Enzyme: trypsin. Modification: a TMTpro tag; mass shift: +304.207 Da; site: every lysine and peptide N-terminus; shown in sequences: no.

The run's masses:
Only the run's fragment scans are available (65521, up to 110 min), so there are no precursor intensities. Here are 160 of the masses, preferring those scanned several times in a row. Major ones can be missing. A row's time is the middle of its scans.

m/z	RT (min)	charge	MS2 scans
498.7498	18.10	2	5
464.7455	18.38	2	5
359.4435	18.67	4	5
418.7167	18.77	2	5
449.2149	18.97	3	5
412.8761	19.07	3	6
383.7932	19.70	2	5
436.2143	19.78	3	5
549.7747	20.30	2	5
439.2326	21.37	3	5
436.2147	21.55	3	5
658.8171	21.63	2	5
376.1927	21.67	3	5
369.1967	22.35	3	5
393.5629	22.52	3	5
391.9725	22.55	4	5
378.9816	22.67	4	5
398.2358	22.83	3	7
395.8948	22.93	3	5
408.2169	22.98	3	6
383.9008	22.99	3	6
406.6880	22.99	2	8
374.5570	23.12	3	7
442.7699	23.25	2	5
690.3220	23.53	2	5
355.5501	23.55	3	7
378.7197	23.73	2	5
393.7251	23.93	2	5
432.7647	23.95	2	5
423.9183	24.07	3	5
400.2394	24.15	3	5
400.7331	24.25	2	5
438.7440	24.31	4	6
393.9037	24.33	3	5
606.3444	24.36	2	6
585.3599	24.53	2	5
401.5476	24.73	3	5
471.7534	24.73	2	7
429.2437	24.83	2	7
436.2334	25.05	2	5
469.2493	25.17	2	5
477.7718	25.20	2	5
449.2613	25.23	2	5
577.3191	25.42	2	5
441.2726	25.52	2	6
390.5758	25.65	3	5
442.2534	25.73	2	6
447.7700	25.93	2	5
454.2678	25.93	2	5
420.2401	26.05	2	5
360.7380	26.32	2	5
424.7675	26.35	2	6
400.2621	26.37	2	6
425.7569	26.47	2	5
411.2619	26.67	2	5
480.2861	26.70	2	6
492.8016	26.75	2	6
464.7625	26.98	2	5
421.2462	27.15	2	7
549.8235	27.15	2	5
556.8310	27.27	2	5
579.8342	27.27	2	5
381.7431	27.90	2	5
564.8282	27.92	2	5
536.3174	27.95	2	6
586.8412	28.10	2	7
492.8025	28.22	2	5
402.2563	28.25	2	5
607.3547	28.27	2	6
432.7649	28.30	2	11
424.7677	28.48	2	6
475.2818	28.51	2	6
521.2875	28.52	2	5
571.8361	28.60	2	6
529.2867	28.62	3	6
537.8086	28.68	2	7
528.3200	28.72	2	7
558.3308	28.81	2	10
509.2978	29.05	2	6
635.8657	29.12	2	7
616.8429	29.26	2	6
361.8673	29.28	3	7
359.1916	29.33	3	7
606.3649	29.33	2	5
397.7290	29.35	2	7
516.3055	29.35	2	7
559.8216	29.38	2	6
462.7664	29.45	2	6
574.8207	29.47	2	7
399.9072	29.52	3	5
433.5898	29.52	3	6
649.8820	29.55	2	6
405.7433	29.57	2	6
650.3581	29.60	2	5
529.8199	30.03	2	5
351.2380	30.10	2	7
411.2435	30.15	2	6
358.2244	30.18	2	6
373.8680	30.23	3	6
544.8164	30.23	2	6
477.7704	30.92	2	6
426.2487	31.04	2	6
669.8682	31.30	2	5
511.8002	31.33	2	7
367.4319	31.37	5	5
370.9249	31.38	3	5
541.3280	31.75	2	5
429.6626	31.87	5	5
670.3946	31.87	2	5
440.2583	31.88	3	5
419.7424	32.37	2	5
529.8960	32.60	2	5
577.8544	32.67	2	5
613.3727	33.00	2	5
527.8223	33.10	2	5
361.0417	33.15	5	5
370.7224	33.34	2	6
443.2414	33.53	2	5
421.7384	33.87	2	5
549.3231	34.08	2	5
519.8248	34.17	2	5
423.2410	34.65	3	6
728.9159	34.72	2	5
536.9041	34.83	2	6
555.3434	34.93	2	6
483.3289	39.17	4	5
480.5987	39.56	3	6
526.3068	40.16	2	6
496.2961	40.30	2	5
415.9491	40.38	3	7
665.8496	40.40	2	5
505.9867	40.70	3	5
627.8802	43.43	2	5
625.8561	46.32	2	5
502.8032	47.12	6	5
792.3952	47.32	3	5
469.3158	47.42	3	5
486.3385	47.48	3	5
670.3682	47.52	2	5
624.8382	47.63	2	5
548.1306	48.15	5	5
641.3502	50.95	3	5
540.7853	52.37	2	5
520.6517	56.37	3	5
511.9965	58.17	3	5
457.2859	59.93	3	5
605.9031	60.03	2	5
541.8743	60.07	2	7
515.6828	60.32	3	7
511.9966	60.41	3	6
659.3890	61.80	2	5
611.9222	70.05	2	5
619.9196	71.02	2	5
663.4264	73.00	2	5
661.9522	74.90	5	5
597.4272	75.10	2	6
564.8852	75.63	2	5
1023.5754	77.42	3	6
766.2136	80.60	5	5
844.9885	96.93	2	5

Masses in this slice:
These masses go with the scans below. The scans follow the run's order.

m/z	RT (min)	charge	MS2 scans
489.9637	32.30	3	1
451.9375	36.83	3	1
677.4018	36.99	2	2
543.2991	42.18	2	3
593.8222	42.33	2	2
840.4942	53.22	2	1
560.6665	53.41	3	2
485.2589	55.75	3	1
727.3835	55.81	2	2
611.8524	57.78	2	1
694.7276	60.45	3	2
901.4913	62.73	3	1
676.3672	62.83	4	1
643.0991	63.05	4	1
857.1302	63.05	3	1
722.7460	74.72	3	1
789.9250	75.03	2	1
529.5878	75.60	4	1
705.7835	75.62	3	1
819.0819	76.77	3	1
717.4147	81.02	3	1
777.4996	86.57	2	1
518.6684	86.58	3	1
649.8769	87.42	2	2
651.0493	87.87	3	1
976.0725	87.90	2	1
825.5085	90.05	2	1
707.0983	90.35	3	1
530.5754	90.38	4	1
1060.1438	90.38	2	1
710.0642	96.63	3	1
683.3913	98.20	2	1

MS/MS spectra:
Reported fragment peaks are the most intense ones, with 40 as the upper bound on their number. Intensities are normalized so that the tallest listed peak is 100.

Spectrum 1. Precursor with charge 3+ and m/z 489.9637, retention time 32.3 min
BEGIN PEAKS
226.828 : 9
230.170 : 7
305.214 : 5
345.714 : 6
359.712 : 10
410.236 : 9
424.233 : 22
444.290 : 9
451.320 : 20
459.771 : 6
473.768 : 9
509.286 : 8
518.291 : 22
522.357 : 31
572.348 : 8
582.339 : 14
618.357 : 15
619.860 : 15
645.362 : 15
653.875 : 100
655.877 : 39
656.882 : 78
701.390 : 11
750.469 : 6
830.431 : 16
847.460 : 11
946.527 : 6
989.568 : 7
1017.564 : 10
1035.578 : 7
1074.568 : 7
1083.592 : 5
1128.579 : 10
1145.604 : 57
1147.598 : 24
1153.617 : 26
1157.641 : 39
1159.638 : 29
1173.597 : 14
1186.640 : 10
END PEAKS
Putative IDs: {"RQEEVAK": 0.90}
Fragment matches:
305.214  whole tag
359.712  b3^2
424.233  b4^2
451.320  y1
473.768  b5^2
509.286  b6^2
522.357  y2
572.348  b2-17
701.390  b3-17
750.469  y4
830.431  b4-17
847.460  b4
946.527  b5
989.568  y6-18
1017.564  b6

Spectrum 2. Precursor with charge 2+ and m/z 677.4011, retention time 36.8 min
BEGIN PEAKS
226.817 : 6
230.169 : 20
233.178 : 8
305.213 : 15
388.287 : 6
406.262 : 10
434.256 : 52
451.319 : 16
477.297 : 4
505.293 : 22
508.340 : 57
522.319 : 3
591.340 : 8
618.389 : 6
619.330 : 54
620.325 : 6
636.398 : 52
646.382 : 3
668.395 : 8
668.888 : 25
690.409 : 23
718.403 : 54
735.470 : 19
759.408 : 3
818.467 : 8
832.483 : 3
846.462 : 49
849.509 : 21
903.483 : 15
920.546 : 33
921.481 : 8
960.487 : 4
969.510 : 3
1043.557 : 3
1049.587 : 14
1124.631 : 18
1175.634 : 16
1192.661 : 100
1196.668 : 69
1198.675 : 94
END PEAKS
Putative IDs: {"EANVQGK": 0.99}
Fragment matches:
305.213  whole tag
406.262  a1
434.256  b1
451.319  y1
477.297  a2
505.293  b2
508.340  y2
591.340  a3
618.389  y3-18
619.330  b3
636.398  y3
668.395  precursor-18^2
668.888  precursor-17^2
690.409  a4
718.403  b4
735.470  y4
818.467  a5
832.483  y5-17
846.462  b5
849.509  y5
903.483  b6
920.546  y6

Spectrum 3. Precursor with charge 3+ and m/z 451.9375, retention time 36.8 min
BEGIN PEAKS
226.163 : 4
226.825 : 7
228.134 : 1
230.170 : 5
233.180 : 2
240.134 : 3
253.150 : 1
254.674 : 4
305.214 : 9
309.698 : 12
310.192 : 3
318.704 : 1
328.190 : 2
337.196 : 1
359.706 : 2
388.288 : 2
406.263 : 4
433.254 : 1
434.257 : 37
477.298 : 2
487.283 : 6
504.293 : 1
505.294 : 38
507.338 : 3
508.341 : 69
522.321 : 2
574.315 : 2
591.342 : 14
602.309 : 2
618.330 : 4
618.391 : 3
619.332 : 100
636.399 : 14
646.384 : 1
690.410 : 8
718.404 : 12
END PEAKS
Same neutral mass as scan 2, in a different charge state and at about the same time. The peaks in common include that scan's b1, b2, b3, b4, y2 and y3.
Putative IDs: {"EANVQGK": 0.99}
Fragment matches:
226.163  y1^2
228.134  int(VQ)
254.674  y2^2
305.214  whole tag
310.192  y3-17^2
318.704  y3^2
406.263  a1
434.257  b1
477.298  a2
487.283  b2-18
505.294  b2
508.341  y2
591.342  a3
602.309  b3-17
618.391  y3-18
619.332  b3
636.399  y3
690.410  a4
718.404  b4

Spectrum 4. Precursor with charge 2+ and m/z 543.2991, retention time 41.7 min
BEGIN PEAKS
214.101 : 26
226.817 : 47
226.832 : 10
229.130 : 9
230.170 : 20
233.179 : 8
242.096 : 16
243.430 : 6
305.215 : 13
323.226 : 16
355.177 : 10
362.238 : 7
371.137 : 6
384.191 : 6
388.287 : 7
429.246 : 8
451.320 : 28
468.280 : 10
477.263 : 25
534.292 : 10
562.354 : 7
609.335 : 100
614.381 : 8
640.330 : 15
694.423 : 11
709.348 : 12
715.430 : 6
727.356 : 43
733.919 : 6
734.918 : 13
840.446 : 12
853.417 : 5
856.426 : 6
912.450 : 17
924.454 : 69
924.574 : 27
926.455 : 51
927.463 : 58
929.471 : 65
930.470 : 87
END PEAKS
Putative IDs: {"GDYSLAR": 0.75}
Fragment matches:
229.130  y2-17
305.215  whole tag
362.238  b1
429.246  y4-17
477.263  b2
534.292  precursor-18^2
609.335  y5
640.330  b3
709.348  b4-18
727.356  b4
840.446  b5

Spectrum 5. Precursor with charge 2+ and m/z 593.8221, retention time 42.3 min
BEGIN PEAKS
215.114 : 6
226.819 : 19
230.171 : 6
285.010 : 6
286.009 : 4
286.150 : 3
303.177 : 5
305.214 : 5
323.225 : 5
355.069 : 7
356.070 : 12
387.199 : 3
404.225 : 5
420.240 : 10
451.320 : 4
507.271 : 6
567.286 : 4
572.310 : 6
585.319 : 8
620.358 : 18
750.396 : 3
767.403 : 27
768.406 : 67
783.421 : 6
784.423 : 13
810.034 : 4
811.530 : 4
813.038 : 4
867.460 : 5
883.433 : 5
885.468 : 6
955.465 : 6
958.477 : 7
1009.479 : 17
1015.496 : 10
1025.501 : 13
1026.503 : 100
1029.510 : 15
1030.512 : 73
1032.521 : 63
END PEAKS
Putative IDs: {"DSLYTAGR": 0.99}
Fragment matches:
215.114  y2-17
286.150  y3-17
303.177  y3
305.214  whole tag
387.199  y4-17
404.225  y4
420.240  b1
507.271  b2
567.286  y5
620.358  b3
767.403  y7
783.421  b4

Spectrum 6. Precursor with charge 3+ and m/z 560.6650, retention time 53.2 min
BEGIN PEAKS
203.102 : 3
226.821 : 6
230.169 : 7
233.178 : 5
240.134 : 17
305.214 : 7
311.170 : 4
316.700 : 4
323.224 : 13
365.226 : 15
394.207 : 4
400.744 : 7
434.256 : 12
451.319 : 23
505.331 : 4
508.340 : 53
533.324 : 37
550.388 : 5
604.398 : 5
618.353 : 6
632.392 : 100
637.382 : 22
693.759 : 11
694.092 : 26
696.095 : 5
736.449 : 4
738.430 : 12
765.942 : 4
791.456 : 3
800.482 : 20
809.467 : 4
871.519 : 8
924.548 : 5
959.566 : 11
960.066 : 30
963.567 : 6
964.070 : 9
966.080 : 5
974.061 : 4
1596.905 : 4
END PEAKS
Putative IDs: {"EVVPAAATEGK": 0.99}
Fragment matches:
240.134  int(PAA)
305.214  whole tag
311.170  int(PAAA)
434.256  b1
451.319  y1
505.331  a2
508.340  y2
533.324  b2
604.398  a3
632.392  b3
637.382  y3
738.430  y4
791.456  y5-18
800.482  b5
809.467  y5
871.519  b6
924.548  b7-18

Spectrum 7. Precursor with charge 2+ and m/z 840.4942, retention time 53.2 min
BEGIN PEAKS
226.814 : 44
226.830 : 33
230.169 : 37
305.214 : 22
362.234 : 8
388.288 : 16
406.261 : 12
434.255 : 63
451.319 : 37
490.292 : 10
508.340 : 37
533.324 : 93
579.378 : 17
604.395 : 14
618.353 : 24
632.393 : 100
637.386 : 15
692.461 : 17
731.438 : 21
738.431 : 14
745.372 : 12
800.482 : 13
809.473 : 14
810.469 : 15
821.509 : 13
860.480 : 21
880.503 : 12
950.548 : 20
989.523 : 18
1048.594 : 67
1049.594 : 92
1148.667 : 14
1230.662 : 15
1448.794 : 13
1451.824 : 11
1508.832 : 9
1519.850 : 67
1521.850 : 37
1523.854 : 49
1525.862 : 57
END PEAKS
Same neutral mass as scan 6, at another charge and at about the same time. Shared peaks include that scan's b2, b3, b5, y1, y2, y3, y4 and y5.
Putative IDs: {"EVVPAAATEGK": 0.99}
Fragment matches:
305.214  whole tag
406.261  a1
434.255  b1
451.319  y1
508.340  y2
533.324  b2
604.395  a3
632.393  b3
637.386  y3
738.431  y4
800.482  b5
809.473  y5
880.503  y6
1048.594  y8

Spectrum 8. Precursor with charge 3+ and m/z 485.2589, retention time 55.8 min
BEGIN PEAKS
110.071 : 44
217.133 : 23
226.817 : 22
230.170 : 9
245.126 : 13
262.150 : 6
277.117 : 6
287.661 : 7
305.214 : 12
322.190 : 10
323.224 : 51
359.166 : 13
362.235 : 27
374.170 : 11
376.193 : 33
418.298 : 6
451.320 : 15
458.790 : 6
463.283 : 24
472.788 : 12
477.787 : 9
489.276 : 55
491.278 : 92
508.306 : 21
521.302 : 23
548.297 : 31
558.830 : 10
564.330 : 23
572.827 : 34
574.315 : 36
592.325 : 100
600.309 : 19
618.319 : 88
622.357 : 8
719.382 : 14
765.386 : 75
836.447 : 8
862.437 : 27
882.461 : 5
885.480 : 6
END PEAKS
Putative IDs: {"GETPFEINSR": 0.99}
Fragment matches:
245.126  y2-17
262.150  y2
277.117  int(FE)
305.214  whole tag
359.166  y3-17
362.235  b1
374.170  int(PFE)
376.193  y3
463.283  a2
489.276  y4
491.278  b2
564.330  a3
574.315  b3-18
592.325  b3
600.309  y5-18
618.319  y5
765.386  y6
836.447  b5
862.437  y7

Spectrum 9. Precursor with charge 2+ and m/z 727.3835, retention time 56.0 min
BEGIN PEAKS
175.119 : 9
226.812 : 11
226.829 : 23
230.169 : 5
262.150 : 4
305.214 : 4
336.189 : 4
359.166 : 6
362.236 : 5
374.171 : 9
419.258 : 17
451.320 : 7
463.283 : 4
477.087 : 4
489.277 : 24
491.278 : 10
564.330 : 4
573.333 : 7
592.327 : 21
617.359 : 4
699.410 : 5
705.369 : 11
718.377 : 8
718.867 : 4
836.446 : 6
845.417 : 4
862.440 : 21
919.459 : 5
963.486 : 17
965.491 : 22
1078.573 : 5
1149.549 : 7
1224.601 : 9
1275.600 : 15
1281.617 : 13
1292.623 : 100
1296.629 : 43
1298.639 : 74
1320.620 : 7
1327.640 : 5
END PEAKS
The same neutral mass as scan 8, in a different charge state and at about the same time. The peaks in common include that scan's b1, b2, b3, b5, y2, y4 and y7.
Putative IDs: {"GETPFEINSR": 0.99}
Fragment matches:
175.119  y1
262.150  y2
305.214  whole tag
359.166  y3-17
362.236  b1
374.171  int(PFE)
463.283  a2
489.277  y4
491.278  b2
564.330  a3
592.327  b3
718.377  precursor-18^2
718.867  precursor-17^2
836.446  b5
845.417  y7-17
862.440  y7
963.486  y8
965.491  b6
1078.573  b7

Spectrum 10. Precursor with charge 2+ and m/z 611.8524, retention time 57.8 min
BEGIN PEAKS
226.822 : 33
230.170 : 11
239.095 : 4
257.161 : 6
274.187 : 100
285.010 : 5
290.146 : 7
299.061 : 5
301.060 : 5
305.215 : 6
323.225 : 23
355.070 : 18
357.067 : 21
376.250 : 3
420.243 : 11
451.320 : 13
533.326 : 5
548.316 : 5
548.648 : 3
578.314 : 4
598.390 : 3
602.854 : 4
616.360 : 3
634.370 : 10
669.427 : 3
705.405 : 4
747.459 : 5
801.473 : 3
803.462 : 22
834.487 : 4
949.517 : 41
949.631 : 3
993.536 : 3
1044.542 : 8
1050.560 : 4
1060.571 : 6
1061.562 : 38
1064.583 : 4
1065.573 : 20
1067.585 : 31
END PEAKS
Putative IDs: {"DLTLSDVR": 0.99}
Fragment matches:
257.161  y2-17
274.187  y2
305.215  whole tag
420.243  b1
533.326  b2
616.360  b3-18
634.370  b3
747.459  b4
803.462  y7
834.487  b5
949.517  b6

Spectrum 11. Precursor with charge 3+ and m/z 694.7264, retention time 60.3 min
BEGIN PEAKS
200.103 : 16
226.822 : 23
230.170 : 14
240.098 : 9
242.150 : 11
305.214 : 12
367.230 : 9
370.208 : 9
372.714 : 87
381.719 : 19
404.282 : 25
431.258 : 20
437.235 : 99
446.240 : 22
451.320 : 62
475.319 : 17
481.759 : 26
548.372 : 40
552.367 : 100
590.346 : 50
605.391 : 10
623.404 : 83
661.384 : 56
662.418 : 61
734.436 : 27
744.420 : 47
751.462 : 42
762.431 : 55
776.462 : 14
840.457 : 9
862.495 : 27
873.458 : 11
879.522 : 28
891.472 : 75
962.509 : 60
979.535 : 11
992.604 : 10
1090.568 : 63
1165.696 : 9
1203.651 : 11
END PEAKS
Putative IDs: {"VADATEAQIQQATK": 0.99}
Fragment matches:
200.103  int(AQ)
242.150  int(QI)
305.214  whole tag
367.230  y4-18^2
370.208  int(QIQ)
404.282  b1
431.258  y5-18^2
451.320  y1
475.319  b2
552.367  y2
590.346  b3
605.391  y3-18
623.404  y3
661.384  b4
734.436  y4-17
744.420  b5-18
751.462  y4
762.431  b5
862.495  y5-17
873.458  b6-18
879.522  y5
891.472  b6
962.509  b7
992.604  y6
1090.568  b8
1203.651  b9

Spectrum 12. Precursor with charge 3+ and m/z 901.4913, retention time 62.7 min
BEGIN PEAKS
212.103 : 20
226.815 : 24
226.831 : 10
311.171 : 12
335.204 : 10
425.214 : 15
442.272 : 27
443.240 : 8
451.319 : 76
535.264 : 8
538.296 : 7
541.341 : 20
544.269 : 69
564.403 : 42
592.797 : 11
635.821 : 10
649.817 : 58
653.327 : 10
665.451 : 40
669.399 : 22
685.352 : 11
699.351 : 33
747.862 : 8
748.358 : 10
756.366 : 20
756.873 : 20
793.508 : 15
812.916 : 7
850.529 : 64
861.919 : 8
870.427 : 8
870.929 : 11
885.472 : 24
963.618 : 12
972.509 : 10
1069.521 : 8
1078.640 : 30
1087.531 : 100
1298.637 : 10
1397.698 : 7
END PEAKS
Putative IDs: {"HVQSESDPNVNIDIGQTIK": 0.99}
Fragment matches:
212.103  int(PN)
311.171  int(PNV)
335.204  b3^2
425.214  int(PNVN)
442.272  b1
443.240  b5^2
451.319  y1
535.264  b7-18^2
538.296  int(PNVNI)
541.341  b2
544.269  b7^2
564.403  y2
592.797  b8^2
649.817  b9^2
653.327  int(PNVNID)
665.451  y3
669.399  b3
699.351  b10^2
747.862  b11-17^2
748.358  b11-17^2 iso1
756.366  b11^2
756.873  b11^2 iso1
793.508  y4
812.916  b12^2
850.529  y5
861.919  b13-17^2
870.427  b13^2
870.929  b13^2 iso1
885.472  b5
963.618  y6
972.509  b6
1069.521  b7-18
1078.640  y7
1087.531  b7
1298.637  b9
1397.698  b10

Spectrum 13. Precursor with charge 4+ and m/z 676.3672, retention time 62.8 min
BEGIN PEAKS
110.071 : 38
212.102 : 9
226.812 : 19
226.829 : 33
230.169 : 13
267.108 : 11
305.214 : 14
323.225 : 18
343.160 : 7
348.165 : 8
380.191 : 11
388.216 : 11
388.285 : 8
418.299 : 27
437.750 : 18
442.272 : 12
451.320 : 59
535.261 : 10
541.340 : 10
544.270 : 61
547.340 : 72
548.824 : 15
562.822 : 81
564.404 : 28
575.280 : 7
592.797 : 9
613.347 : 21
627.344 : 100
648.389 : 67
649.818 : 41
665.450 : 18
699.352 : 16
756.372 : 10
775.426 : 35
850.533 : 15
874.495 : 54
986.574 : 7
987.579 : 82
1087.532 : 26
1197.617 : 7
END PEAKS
The same neutral mass as scan 12, in a different charge state and at about the same time. Shared peaks include that scan's b8^2, b9^2, b10^2, b11^2, y1, y2, y3 and y5.
Putative IDs: {"HVQSESDPNVNIDIGQTIK": 0.99}
Fragment matches:
110.071  imm(H)
305.214  whole tag
343.160  int(NID)
442.272  b1
451.320  y1
535.261  b7-18^2
541.340  b2
544.270  b7^2
564.404  y2
592.797  b8^2
649.818  b9^2
665.450  y3
699.352  b10^2
756.372  b11^2
850.533  y5
1087.532  b7

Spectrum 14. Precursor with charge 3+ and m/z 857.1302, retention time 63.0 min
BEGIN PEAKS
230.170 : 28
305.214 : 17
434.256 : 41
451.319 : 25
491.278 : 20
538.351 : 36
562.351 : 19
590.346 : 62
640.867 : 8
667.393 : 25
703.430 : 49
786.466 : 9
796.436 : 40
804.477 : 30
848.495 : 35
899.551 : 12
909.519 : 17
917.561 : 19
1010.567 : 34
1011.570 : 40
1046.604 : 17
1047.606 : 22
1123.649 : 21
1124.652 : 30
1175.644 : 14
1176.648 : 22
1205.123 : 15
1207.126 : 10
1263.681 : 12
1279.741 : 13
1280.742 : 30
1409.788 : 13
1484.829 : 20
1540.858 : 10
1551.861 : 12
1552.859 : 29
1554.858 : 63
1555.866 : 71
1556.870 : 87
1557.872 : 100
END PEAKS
Putative IDs: {"LVVDQEDADGRFATPEAK": 0.60}
Fragment matches:
305.214  whole tag
451.319  y1
640.867  y9^2
1263.681  y9-17
1280.742  y9
Likely co-fragmented peptide: EGVITIEESK [z=2] - b2 491.278, y2 538.351, b3 590.346, y3 667.393, b4 703.430, y4 796.436, b5 804.477, y5 909.519, b6 917.561, y6 1010.567, b7 1046.604, y7 1123.649, b8 1175.644, y9 1279.741

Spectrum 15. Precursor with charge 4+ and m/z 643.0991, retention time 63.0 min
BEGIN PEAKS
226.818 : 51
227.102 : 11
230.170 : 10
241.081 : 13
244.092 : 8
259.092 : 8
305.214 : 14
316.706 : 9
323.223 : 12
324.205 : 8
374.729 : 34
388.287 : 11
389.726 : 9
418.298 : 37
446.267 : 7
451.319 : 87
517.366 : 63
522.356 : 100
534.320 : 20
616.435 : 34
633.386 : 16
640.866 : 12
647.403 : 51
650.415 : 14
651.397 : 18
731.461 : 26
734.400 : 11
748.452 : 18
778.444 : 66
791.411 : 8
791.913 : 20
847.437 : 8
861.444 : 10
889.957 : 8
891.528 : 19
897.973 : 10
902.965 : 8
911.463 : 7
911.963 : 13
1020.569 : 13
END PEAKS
Putative IDs: {"LVVDQEDADGRFATPEAK": 0.99}
Fragment matches:
227.102  int(PE)
244.092  int(DQ)
305.214  whole tag
374.729  y4^2
418.298  b1
451.319  y1
517.366  b2
522.356  y2
616.435  b3
633.386  y3-18
640.866  y9^2
651.397  y3
731.461  b4
748.452  y4
791.411  y12^2
911.463  b14^2
911.963  b14^2 iso1

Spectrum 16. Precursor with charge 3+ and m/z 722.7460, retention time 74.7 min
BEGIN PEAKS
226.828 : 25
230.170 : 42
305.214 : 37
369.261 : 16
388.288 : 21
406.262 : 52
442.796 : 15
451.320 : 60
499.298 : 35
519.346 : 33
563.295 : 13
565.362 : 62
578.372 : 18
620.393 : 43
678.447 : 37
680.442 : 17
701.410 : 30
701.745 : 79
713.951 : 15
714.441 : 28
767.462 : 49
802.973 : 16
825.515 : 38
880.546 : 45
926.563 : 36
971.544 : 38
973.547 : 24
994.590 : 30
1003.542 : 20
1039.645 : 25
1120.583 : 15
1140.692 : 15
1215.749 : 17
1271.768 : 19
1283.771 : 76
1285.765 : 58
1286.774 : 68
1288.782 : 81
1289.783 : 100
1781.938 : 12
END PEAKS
Putative IDs: {"KFVTAYLGDAGM[Oxidation]LR": 0.90}
Fragment matches:
305.214  whole tag
369.261  b1^2
442.796  b2^2
499.298  y5-64
563.295  y5
578.372  b5^2
701.410  precursor-64^3
Likely co-fragmented peptide: TLTFLNK [z=2] - y1 451.320, b2 519.346, y2 565.362, b3 620.393, y3 678.447, b4 767.462, y4 825.515, b5 880.546, y5 926.563, b6 994.590, y6 1039.645

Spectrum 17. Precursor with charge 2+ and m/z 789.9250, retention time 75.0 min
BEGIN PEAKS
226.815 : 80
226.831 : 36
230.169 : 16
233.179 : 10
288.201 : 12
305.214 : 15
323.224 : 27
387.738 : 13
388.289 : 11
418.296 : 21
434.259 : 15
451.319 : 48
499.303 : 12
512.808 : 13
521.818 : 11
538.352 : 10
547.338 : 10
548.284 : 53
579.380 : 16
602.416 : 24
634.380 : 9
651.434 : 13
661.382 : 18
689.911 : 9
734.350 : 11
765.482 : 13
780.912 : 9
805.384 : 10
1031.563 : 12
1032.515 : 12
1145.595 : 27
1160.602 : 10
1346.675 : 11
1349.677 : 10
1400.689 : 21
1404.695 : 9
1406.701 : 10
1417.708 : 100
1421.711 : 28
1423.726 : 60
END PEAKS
Putative IDs: {"ELNLAADEMLR": 0.99}
Fragment matches:
288.201  y2
305.214  whole tag
434.259  b1
547.338  b2
548.284  y4
661.382  b3
734.350  y6
780.912  precursor-18^2
805.384  y7
1031.563  b7
1032.515  y9
1145.595  y10
1160.602  b8

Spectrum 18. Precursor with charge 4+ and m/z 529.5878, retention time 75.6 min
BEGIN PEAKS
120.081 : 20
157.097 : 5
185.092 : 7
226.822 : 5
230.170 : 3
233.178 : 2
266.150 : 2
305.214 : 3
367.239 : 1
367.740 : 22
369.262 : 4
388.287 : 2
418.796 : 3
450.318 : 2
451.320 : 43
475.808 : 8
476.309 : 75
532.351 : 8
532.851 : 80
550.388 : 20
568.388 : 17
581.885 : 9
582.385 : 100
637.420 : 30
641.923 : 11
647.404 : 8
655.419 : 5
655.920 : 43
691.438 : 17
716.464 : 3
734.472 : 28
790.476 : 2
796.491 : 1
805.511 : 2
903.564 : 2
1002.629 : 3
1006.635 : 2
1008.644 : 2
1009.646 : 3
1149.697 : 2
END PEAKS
Putative IDs: {"KVDLVFAPSVK": 0.99}
Fragment matches:
120.081  imm(F)
157.097  int(PS-28)
185.092  int(PS)
305.214  whole tag
367.740  y4^2
369.262  b1^2
418.796  b2^2
451.320  y1
476.309  b3^2
532.851  b4^2
550.388  y2
582.385  b5^2
637.420  y3
647.404  b6-17^2
655.920  b6^2
691.438  b7^2
716.464  y4-18
734.472  y4
805.511  y5

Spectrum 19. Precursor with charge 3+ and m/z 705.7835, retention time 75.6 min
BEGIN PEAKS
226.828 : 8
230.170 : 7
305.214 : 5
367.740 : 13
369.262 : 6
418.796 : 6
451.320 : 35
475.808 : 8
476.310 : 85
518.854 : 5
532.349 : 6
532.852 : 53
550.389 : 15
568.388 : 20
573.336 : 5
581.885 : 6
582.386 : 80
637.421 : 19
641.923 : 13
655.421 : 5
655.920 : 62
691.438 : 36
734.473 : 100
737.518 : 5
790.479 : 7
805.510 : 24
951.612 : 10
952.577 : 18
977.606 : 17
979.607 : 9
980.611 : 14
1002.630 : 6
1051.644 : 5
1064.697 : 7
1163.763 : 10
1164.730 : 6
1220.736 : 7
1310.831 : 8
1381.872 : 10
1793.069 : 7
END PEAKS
Same neutral mass as scan 18, at another charge and at about the same time. Shared peaks include that scan's b6^2, b7^2, y1, y2, y3, y4, y4^2 and y5.
Putative IDs: {"KVDLVFAPSVK": 0.99}
Fragment matches:
305.214  whole tag
367.740  y4^2
369.262  b1^2
418.796  b2^2
451.320  y1
476.310  b3^2
532.852  b4^2
550.389  y2
582.386  b5^2
637.421  y3
655.920  b6^2
691.438  b7^2
734.473  y4
737.518  b1
805.510  y5
951.612  b3
952.577  y6
1051.644  y7
1064.697  b4
1163.763  b5
1164.730  y8
1310.831  b6
1381.872  b7

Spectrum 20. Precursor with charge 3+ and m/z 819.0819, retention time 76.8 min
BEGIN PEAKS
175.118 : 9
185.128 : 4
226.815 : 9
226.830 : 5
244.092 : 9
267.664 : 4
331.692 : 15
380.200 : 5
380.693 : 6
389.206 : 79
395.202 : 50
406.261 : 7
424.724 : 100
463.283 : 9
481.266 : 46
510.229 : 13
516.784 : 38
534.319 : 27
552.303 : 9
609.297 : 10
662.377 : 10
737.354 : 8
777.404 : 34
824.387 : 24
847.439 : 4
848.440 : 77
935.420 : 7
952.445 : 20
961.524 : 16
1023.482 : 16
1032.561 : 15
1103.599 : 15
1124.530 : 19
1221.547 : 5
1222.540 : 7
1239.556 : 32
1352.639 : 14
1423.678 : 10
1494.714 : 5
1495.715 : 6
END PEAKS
Putative IDs: {"TGAQDALAAIDTAQSQVN[Deamidated]GYR": 0.99}
Fragment matches:
175.118  y1
185.128  int(AL)
244.092  int(QD)
395.202  y3
406.261  b1
463.283  b2
510.229  y4
534.319  b3
609.297  y5
662.377  b4
737.354  y6
777.404  b5
824.387  y7
848.440  b6
935.420  y8-17
952.445  y8
961.524  b7
1023.482  y9
1032.561  b8
1103.599  b9
1124.530  y10
1221.547  y11-18
1222.540  y11-17
1239.556  y11
1352.639  y12
1423.678  y13
1494.714  y14
1495.715  y14 iso1

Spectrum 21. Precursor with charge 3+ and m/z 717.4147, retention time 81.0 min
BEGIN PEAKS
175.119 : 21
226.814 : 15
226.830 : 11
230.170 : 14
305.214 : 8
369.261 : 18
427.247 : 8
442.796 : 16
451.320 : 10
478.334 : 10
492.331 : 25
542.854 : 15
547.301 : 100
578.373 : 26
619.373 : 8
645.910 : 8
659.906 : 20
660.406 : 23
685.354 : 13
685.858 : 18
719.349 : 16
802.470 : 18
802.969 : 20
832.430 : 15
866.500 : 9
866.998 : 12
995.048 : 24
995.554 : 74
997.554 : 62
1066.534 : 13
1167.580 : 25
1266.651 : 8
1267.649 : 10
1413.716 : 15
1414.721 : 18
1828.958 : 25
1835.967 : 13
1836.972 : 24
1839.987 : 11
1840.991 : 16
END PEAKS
Against scan 16, the neutral mass is about 15.99 Da lighter. Recurring here: that scan's b1^2, b2^2 and b5^2. Shifted by that mass: that scan's y5 to 547.301.
Putative IDs: {"KFVTAYLGDAGMLR": 0.99}
Fragment matches:
175.119  y1
305.214  whole tag
369.261  b1^2
442.796  b2^2
492.331  b3^2
542.854  b4^2
547.301  y5
578.373  b5^2
659.906  b6^2
660.406  b6^2 iso1
719.349  y7
802.470  b9^2
802.969  b9^2 iso1
832.430  y8
866.500  b11^2
866.998  b11^2 iso1
1066.534  y10
1167.580  y11
1266.651  y12
1267.649  y12 iso1
1413.716  y13
1414.721  y13 iso1

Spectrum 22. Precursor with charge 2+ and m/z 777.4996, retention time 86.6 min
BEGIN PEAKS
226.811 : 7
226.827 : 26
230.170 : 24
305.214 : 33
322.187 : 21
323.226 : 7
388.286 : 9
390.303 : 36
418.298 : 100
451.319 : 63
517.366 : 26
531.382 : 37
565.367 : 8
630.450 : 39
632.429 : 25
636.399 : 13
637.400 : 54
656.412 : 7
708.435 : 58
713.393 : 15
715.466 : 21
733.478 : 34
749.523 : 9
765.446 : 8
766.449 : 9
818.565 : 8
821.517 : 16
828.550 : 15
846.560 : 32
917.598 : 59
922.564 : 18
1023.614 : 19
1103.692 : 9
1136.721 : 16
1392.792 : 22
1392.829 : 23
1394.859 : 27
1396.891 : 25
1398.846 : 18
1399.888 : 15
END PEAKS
Putative IDs: {"LLTTIAWK": 0.99}
Fragment matches:
305.214  whole tag
390.303  a1
418.298  b1
451.319  y1
531.382  b2
632.429  b3
637.400  y2
708.435  y3
715.466  b4-18
733.478  b4
818.565  a5
821.517  y4
828.550  b5-18
846.560  b5
917.598  b6
922.564  y5
1023.614  y6

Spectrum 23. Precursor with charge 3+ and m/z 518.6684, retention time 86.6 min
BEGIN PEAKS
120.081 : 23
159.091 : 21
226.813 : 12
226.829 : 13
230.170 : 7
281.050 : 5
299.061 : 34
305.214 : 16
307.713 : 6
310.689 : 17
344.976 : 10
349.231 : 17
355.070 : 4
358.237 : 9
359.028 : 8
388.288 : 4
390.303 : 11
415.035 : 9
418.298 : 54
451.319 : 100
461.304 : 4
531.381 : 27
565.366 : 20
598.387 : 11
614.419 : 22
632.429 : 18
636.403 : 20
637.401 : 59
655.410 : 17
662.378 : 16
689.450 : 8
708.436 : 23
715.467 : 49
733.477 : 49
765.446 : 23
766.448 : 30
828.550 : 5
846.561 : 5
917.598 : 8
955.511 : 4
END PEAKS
The same neutral mass as scan 22, in a different charge state and at about the same time. The peaks in common include scan 22's b2, b3, b4, b5, b6, y1, y2 and y3.
Putative IDs: {"LLTTIAWK": 0.99}
Fragment matches:
159.091  imm(W)
305.214  whole tag
310.689  y2-17^2
390.303  a1
418.298  b1
451.319  y1
531.381  b2
614.419  b3-18
632.429  b3
637.401  y2
708.436  y3
715.467  b4-18
733.477  b4
828.550  b5-18
846.561  b5
917.598  b6

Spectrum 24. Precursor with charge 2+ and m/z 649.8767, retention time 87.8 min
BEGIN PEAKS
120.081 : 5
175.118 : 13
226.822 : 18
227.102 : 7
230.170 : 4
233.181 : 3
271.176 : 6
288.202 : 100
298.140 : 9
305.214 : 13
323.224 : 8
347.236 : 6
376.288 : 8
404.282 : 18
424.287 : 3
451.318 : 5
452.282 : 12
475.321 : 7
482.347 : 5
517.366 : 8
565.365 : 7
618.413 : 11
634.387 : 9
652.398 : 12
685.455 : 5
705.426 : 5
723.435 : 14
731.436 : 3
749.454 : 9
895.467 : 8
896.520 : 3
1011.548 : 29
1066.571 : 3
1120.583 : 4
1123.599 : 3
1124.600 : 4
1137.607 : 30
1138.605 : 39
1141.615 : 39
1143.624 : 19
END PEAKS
Putative IDs: {"VLTMFDLR": 0.65, "VLTMFDIR": 0.35}
Fragment matches, taking the likeliest candidate:
120.081  imm(F)
175.118  y1
271.176  y2-17
288.202  y2
305.214  whole tag
376.288  a1
404.282  b1
517.366  b2
618.413  b3
731.436  b4-18
749.454  b4
895.467  y7
896.520  b5
1011.548  b6

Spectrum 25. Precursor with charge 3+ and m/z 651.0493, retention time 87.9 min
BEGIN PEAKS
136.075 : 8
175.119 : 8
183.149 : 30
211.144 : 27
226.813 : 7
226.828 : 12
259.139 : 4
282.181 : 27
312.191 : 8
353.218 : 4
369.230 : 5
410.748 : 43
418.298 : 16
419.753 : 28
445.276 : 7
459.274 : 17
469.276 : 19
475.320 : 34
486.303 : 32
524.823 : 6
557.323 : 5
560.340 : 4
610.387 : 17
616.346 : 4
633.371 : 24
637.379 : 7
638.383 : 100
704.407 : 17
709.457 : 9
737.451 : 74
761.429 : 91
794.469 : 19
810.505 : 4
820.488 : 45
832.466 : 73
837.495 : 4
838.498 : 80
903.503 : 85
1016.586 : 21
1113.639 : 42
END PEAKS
Putative IDs: {"LGYVTPLAAGAFPLTR": 0.99}
Fragment matches:
136.075  imm(Y)
175.119  y1
183.149  int(PL-28)
211.144  int(PL)
259.139  y2-17
282.181  int(PLA)
312.191  int(TPL)
353.218  int(PLAA)
418.298  b1
469.276  y4-17
475.320  b2
486.303  y4
557.323  y11^2
610.387  a3
616.346  y5-17
633.371  y5
638.383  b3
704.407  y6
709.457  a4
737.451  b4
761.429  y7
810.505  a5
820.488  b5-18
832.466  y8
838.498  b5
903.503  y9
1016.586  y10
1113.639  y11

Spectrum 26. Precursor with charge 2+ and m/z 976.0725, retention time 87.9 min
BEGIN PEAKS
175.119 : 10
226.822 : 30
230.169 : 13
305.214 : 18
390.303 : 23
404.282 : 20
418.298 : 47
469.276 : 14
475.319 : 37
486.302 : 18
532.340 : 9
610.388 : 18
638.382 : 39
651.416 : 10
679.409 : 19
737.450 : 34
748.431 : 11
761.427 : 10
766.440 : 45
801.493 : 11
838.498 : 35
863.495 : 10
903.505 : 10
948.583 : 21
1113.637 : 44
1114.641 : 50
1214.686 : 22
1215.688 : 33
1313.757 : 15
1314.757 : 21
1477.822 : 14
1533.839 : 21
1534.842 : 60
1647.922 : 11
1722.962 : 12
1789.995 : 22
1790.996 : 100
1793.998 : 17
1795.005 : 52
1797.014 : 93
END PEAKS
The same neutral mass as scan 25, at another charge and at about the same time. Shared peaks include scan 25's b3, b4, b5, y1, y4, y7, y9 and y11.
Putative IDs: {"LGYVTPLAAGAFPLTR": 0.99}
Fragment matches:
175.119  y1
305.214  whole tag
390.303  a1
418.298  b1
469.276  y4-17
475.319  b2
486.302  y4
610.388  a3
638.382  b3
737.450  b4
761.427  y7
838.498  b5
903.505  y9
1113.637  y11
1114.641  y11 iso1
1214.686  y12
1215.688  y12 iso1
1313.757  y13
1314.757  y13 iso1
1533.839  y15

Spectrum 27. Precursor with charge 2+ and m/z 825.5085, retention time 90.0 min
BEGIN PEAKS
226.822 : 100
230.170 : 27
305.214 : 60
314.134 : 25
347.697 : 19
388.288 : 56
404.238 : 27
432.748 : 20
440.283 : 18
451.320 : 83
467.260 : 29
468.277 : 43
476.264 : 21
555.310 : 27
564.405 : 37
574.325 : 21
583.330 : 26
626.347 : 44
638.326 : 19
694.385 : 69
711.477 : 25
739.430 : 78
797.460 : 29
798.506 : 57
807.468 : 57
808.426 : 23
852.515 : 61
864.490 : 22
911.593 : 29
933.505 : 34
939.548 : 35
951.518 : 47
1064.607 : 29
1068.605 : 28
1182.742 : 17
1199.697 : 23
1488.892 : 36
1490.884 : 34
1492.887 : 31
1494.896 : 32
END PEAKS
Putative IDs: {"YSALISFLK": 0.99}
Fragment matches:
305.214  whole tag
440.283  a1
451.320  y1
468.277  b1
555.310  b2
564.405  y2
626.347  b3
711.477  y3
739.430  b4
798.506  y4
852.515  b5
911.593  y5
939.548  b6
1068.605  b7-18
1182.742  y8
1199.697  b8

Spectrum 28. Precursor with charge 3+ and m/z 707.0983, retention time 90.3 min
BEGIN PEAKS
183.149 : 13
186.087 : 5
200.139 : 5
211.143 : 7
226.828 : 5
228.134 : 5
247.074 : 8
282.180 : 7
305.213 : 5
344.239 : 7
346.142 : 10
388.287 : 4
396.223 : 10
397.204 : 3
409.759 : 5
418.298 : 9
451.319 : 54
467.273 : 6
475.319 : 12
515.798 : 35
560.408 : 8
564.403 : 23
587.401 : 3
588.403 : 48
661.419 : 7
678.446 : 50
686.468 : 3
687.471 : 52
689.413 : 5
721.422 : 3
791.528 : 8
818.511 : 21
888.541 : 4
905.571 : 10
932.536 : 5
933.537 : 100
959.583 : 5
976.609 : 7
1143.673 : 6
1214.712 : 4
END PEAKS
Putative IDs: {"LGIVMDPIANINIK": 0.99}
Fragment matches:
183.149  int(PI-28)
186.087  int(AN)
200.139  int(NI-28)
211.143  int(PI)
228.134  int(NI)
247.074  int(MD)
282.180  int(PIA)
305.213  whole tag
346.142  int(VMD)
396.223  int(PIAN)
418.298  b1
451.319  y1
475.319  b2
560.408  a3
564.403  y2
588.403  b3
661.419  y3-17
678.446  y3
687.471  b4
791.528  y4
818.511  b5
888.541  y5-17
905.571  y5
933.537  b6
959.583  y6-17
976.609  y6
1143.673  b8
1214.712  b9

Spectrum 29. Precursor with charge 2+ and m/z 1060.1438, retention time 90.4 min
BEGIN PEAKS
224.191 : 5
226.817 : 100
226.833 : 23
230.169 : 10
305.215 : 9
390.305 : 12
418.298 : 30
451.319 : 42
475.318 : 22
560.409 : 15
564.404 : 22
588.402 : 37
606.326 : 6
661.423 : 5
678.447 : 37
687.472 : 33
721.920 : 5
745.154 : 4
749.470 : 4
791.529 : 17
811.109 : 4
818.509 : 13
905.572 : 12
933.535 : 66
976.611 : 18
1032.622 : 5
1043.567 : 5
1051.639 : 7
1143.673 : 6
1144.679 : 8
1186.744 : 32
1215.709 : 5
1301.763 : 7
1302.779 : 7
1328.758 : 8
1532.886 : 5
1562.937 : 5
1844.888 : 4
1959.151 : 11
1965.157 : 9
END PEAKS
Same neutral mass as scan 28, at another charge and at about the same time. The peaks in common include that scan's b6, b8, y1, y2, y3, y4, y5 and y6.
Putative IDs: {"LGIVMDPIANINIK": 0.99}
Fragment matches:
305.215  whole tag
390.305  a1
418.298  b1
451.319  y1
475.318  b2
560.409  a3
564.404  y2
588.402  b3
661.423  y3-17
678.447  y3
687.472  b4
791.529  y4
818.509  b5
905.572  y5
933.535  b6
976.611  y6
1143.673  b8
1144.679  b8 iso1
1186.744  y8
1301.763  y9
1328.758  b10

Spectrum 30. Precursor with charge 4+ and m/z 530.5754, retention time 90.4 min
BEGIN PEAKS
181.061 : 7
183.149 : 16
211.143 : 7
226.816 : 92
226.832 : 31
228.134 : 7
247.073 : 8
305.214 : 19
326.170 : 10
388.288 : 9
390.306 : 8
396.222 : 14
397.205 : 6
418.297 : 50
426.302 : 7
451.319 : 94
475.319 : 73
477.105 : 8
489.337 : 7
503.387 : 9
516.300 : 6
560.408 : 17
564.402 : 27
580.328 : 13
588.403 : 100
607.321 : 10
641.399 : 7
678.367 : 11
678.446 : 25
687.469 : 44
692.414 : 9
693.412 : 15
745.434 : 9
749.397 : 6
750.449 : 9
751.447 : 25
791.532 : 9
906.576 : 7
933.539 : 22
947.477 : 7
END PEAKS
Same neutral mass as scan 29, in a different charge state and at about the same time. The peaks in common include scan 29's b2, b3, b4, b6, y1, y2, y3 and y4.
Putative IDs: {"LGIVMDPIANINIK": 0.99}
Fragment matches:
183.149  int(PI-28)
211.143  int(PI)
228.134  int(NI)
247.073  int(MD)
305.214  whole tag
326.170  int(DPI)
390.306  a1
396.222  int(PIAN)
397.205  int(DPIA)
418.297  b1
451.319  y1
475.319  b2
560.408  a3
564.402  y2
588.403  b3
678.446  y3
687.469  b4
791.532  y4
933.539  b6

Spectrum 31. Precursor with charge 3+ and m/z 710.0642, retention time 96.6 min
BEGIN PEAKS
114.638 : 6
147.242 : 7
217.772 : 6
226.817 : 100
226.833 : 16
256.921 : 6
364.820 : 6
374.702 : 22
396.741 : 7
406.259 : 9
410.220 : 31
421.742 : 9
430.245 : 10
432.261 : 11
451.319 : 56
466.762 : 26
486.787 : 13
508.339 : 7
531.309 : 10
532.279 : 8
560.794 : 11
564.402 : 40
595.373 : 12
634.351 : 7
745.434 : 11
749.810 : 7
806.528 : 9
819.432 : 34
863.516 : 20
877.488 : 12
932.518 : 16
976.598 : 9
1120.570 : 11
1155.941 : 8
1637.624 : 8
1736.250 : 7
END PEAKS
Putative IDs: {"TPMNAIMGMAELLK": 0.99}
Fragment matches:
406.259  b1
451.319  y1
564.402  y2
634.351  b3
806.528  y4
819.432  b5
932.518  b6
1120.570  b8

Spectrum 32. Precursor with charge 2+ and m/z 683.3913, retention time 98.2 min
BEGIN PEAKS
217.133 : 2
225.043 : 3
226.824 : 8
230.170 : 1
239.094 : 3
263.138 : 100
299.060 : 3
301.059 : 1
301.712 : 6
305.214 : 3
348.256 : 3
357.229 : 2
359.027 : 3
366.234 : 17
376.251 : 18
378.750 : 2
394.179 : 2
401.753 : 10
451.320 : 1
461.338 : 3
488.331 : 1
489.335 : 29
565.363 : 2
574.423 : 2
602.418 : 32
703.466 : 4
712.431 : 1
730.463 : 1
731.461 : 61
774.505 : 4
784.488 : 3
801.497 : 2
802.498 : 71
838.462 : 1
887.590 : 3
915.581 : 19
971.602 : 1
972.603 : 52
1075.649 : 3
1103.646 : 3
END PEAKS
Putative IDs: {"ALLEALGMPF": 0.99}
Fragment matches:
263.138  y2
305.214  whole tag
348.256  a1
376.251  b1
394.179  y3
461.338  a2
489.335  b2
574.423  a3
602.418  b3
703.466  a4
731.461  b4
774.505  a5
784.488  b5-18
802.498  b5
887.590  a6
915.581  b6
972.603  b7
1075.649  a8
1103.646  b8

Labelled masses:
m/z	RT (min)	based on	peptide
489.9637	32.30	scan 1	RQEEVAK
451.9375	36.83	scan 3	EANVQGK
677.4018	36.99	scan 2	EANVQGK
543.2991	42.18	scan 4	GDYSLAR (uncertain)
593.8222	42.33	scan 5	DSLYTAGR
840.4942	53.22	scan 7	EVVPAAATEGK
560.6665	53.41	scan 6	EVVPAAATEGK
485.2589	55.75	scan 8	GETPFEINSR
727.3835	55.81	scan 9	GETPFEINSR
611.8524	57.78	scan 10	DLTLSDVR
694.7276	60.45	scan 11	VADATEAQIQQATK
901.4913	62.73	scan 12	HVQSESDPNVNIDIGQTIK
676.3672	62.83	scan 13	HVQSESDPNVNIDIGQTIK
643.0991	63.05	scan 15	LVVDQEDADGRFATPEAK
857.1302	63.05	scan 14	LVVDQEDADGRFATPEAK (uncertain)
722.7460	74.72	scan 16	KFVTAYLGDAGM[Oxidation]LR
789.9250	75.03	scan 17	ELNLAADEMLR
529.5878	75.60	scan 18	KVDLVFAPSVK
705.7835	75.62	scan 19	KVDLVFAPSVK
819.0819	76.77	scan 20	TGAQDALAAIDTAQSQVN[Deamidated]GYR
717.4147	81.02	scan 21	KFVTAYLGDAGMLR
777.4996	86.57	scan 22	LLTTIAWK
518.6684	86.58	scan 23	LLTTIAWK
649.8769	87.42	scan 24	VLTMFDLR (I or L uncertain)
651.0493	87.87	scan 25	LGYVTPLAAGAFPLTR
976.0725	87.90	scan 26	LGYVTPLAAGAFPLTR
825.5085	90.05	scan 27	YSALISFLK
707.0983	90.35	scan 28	LGIVMDPIANINIK
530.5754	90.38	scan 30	LGIVMDPIANINIK
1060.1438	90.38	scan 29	LGIVMDPIANINIK
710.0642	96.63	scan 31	TPMNAIMGMAELLK
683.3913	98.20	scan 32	ALLEALGMPF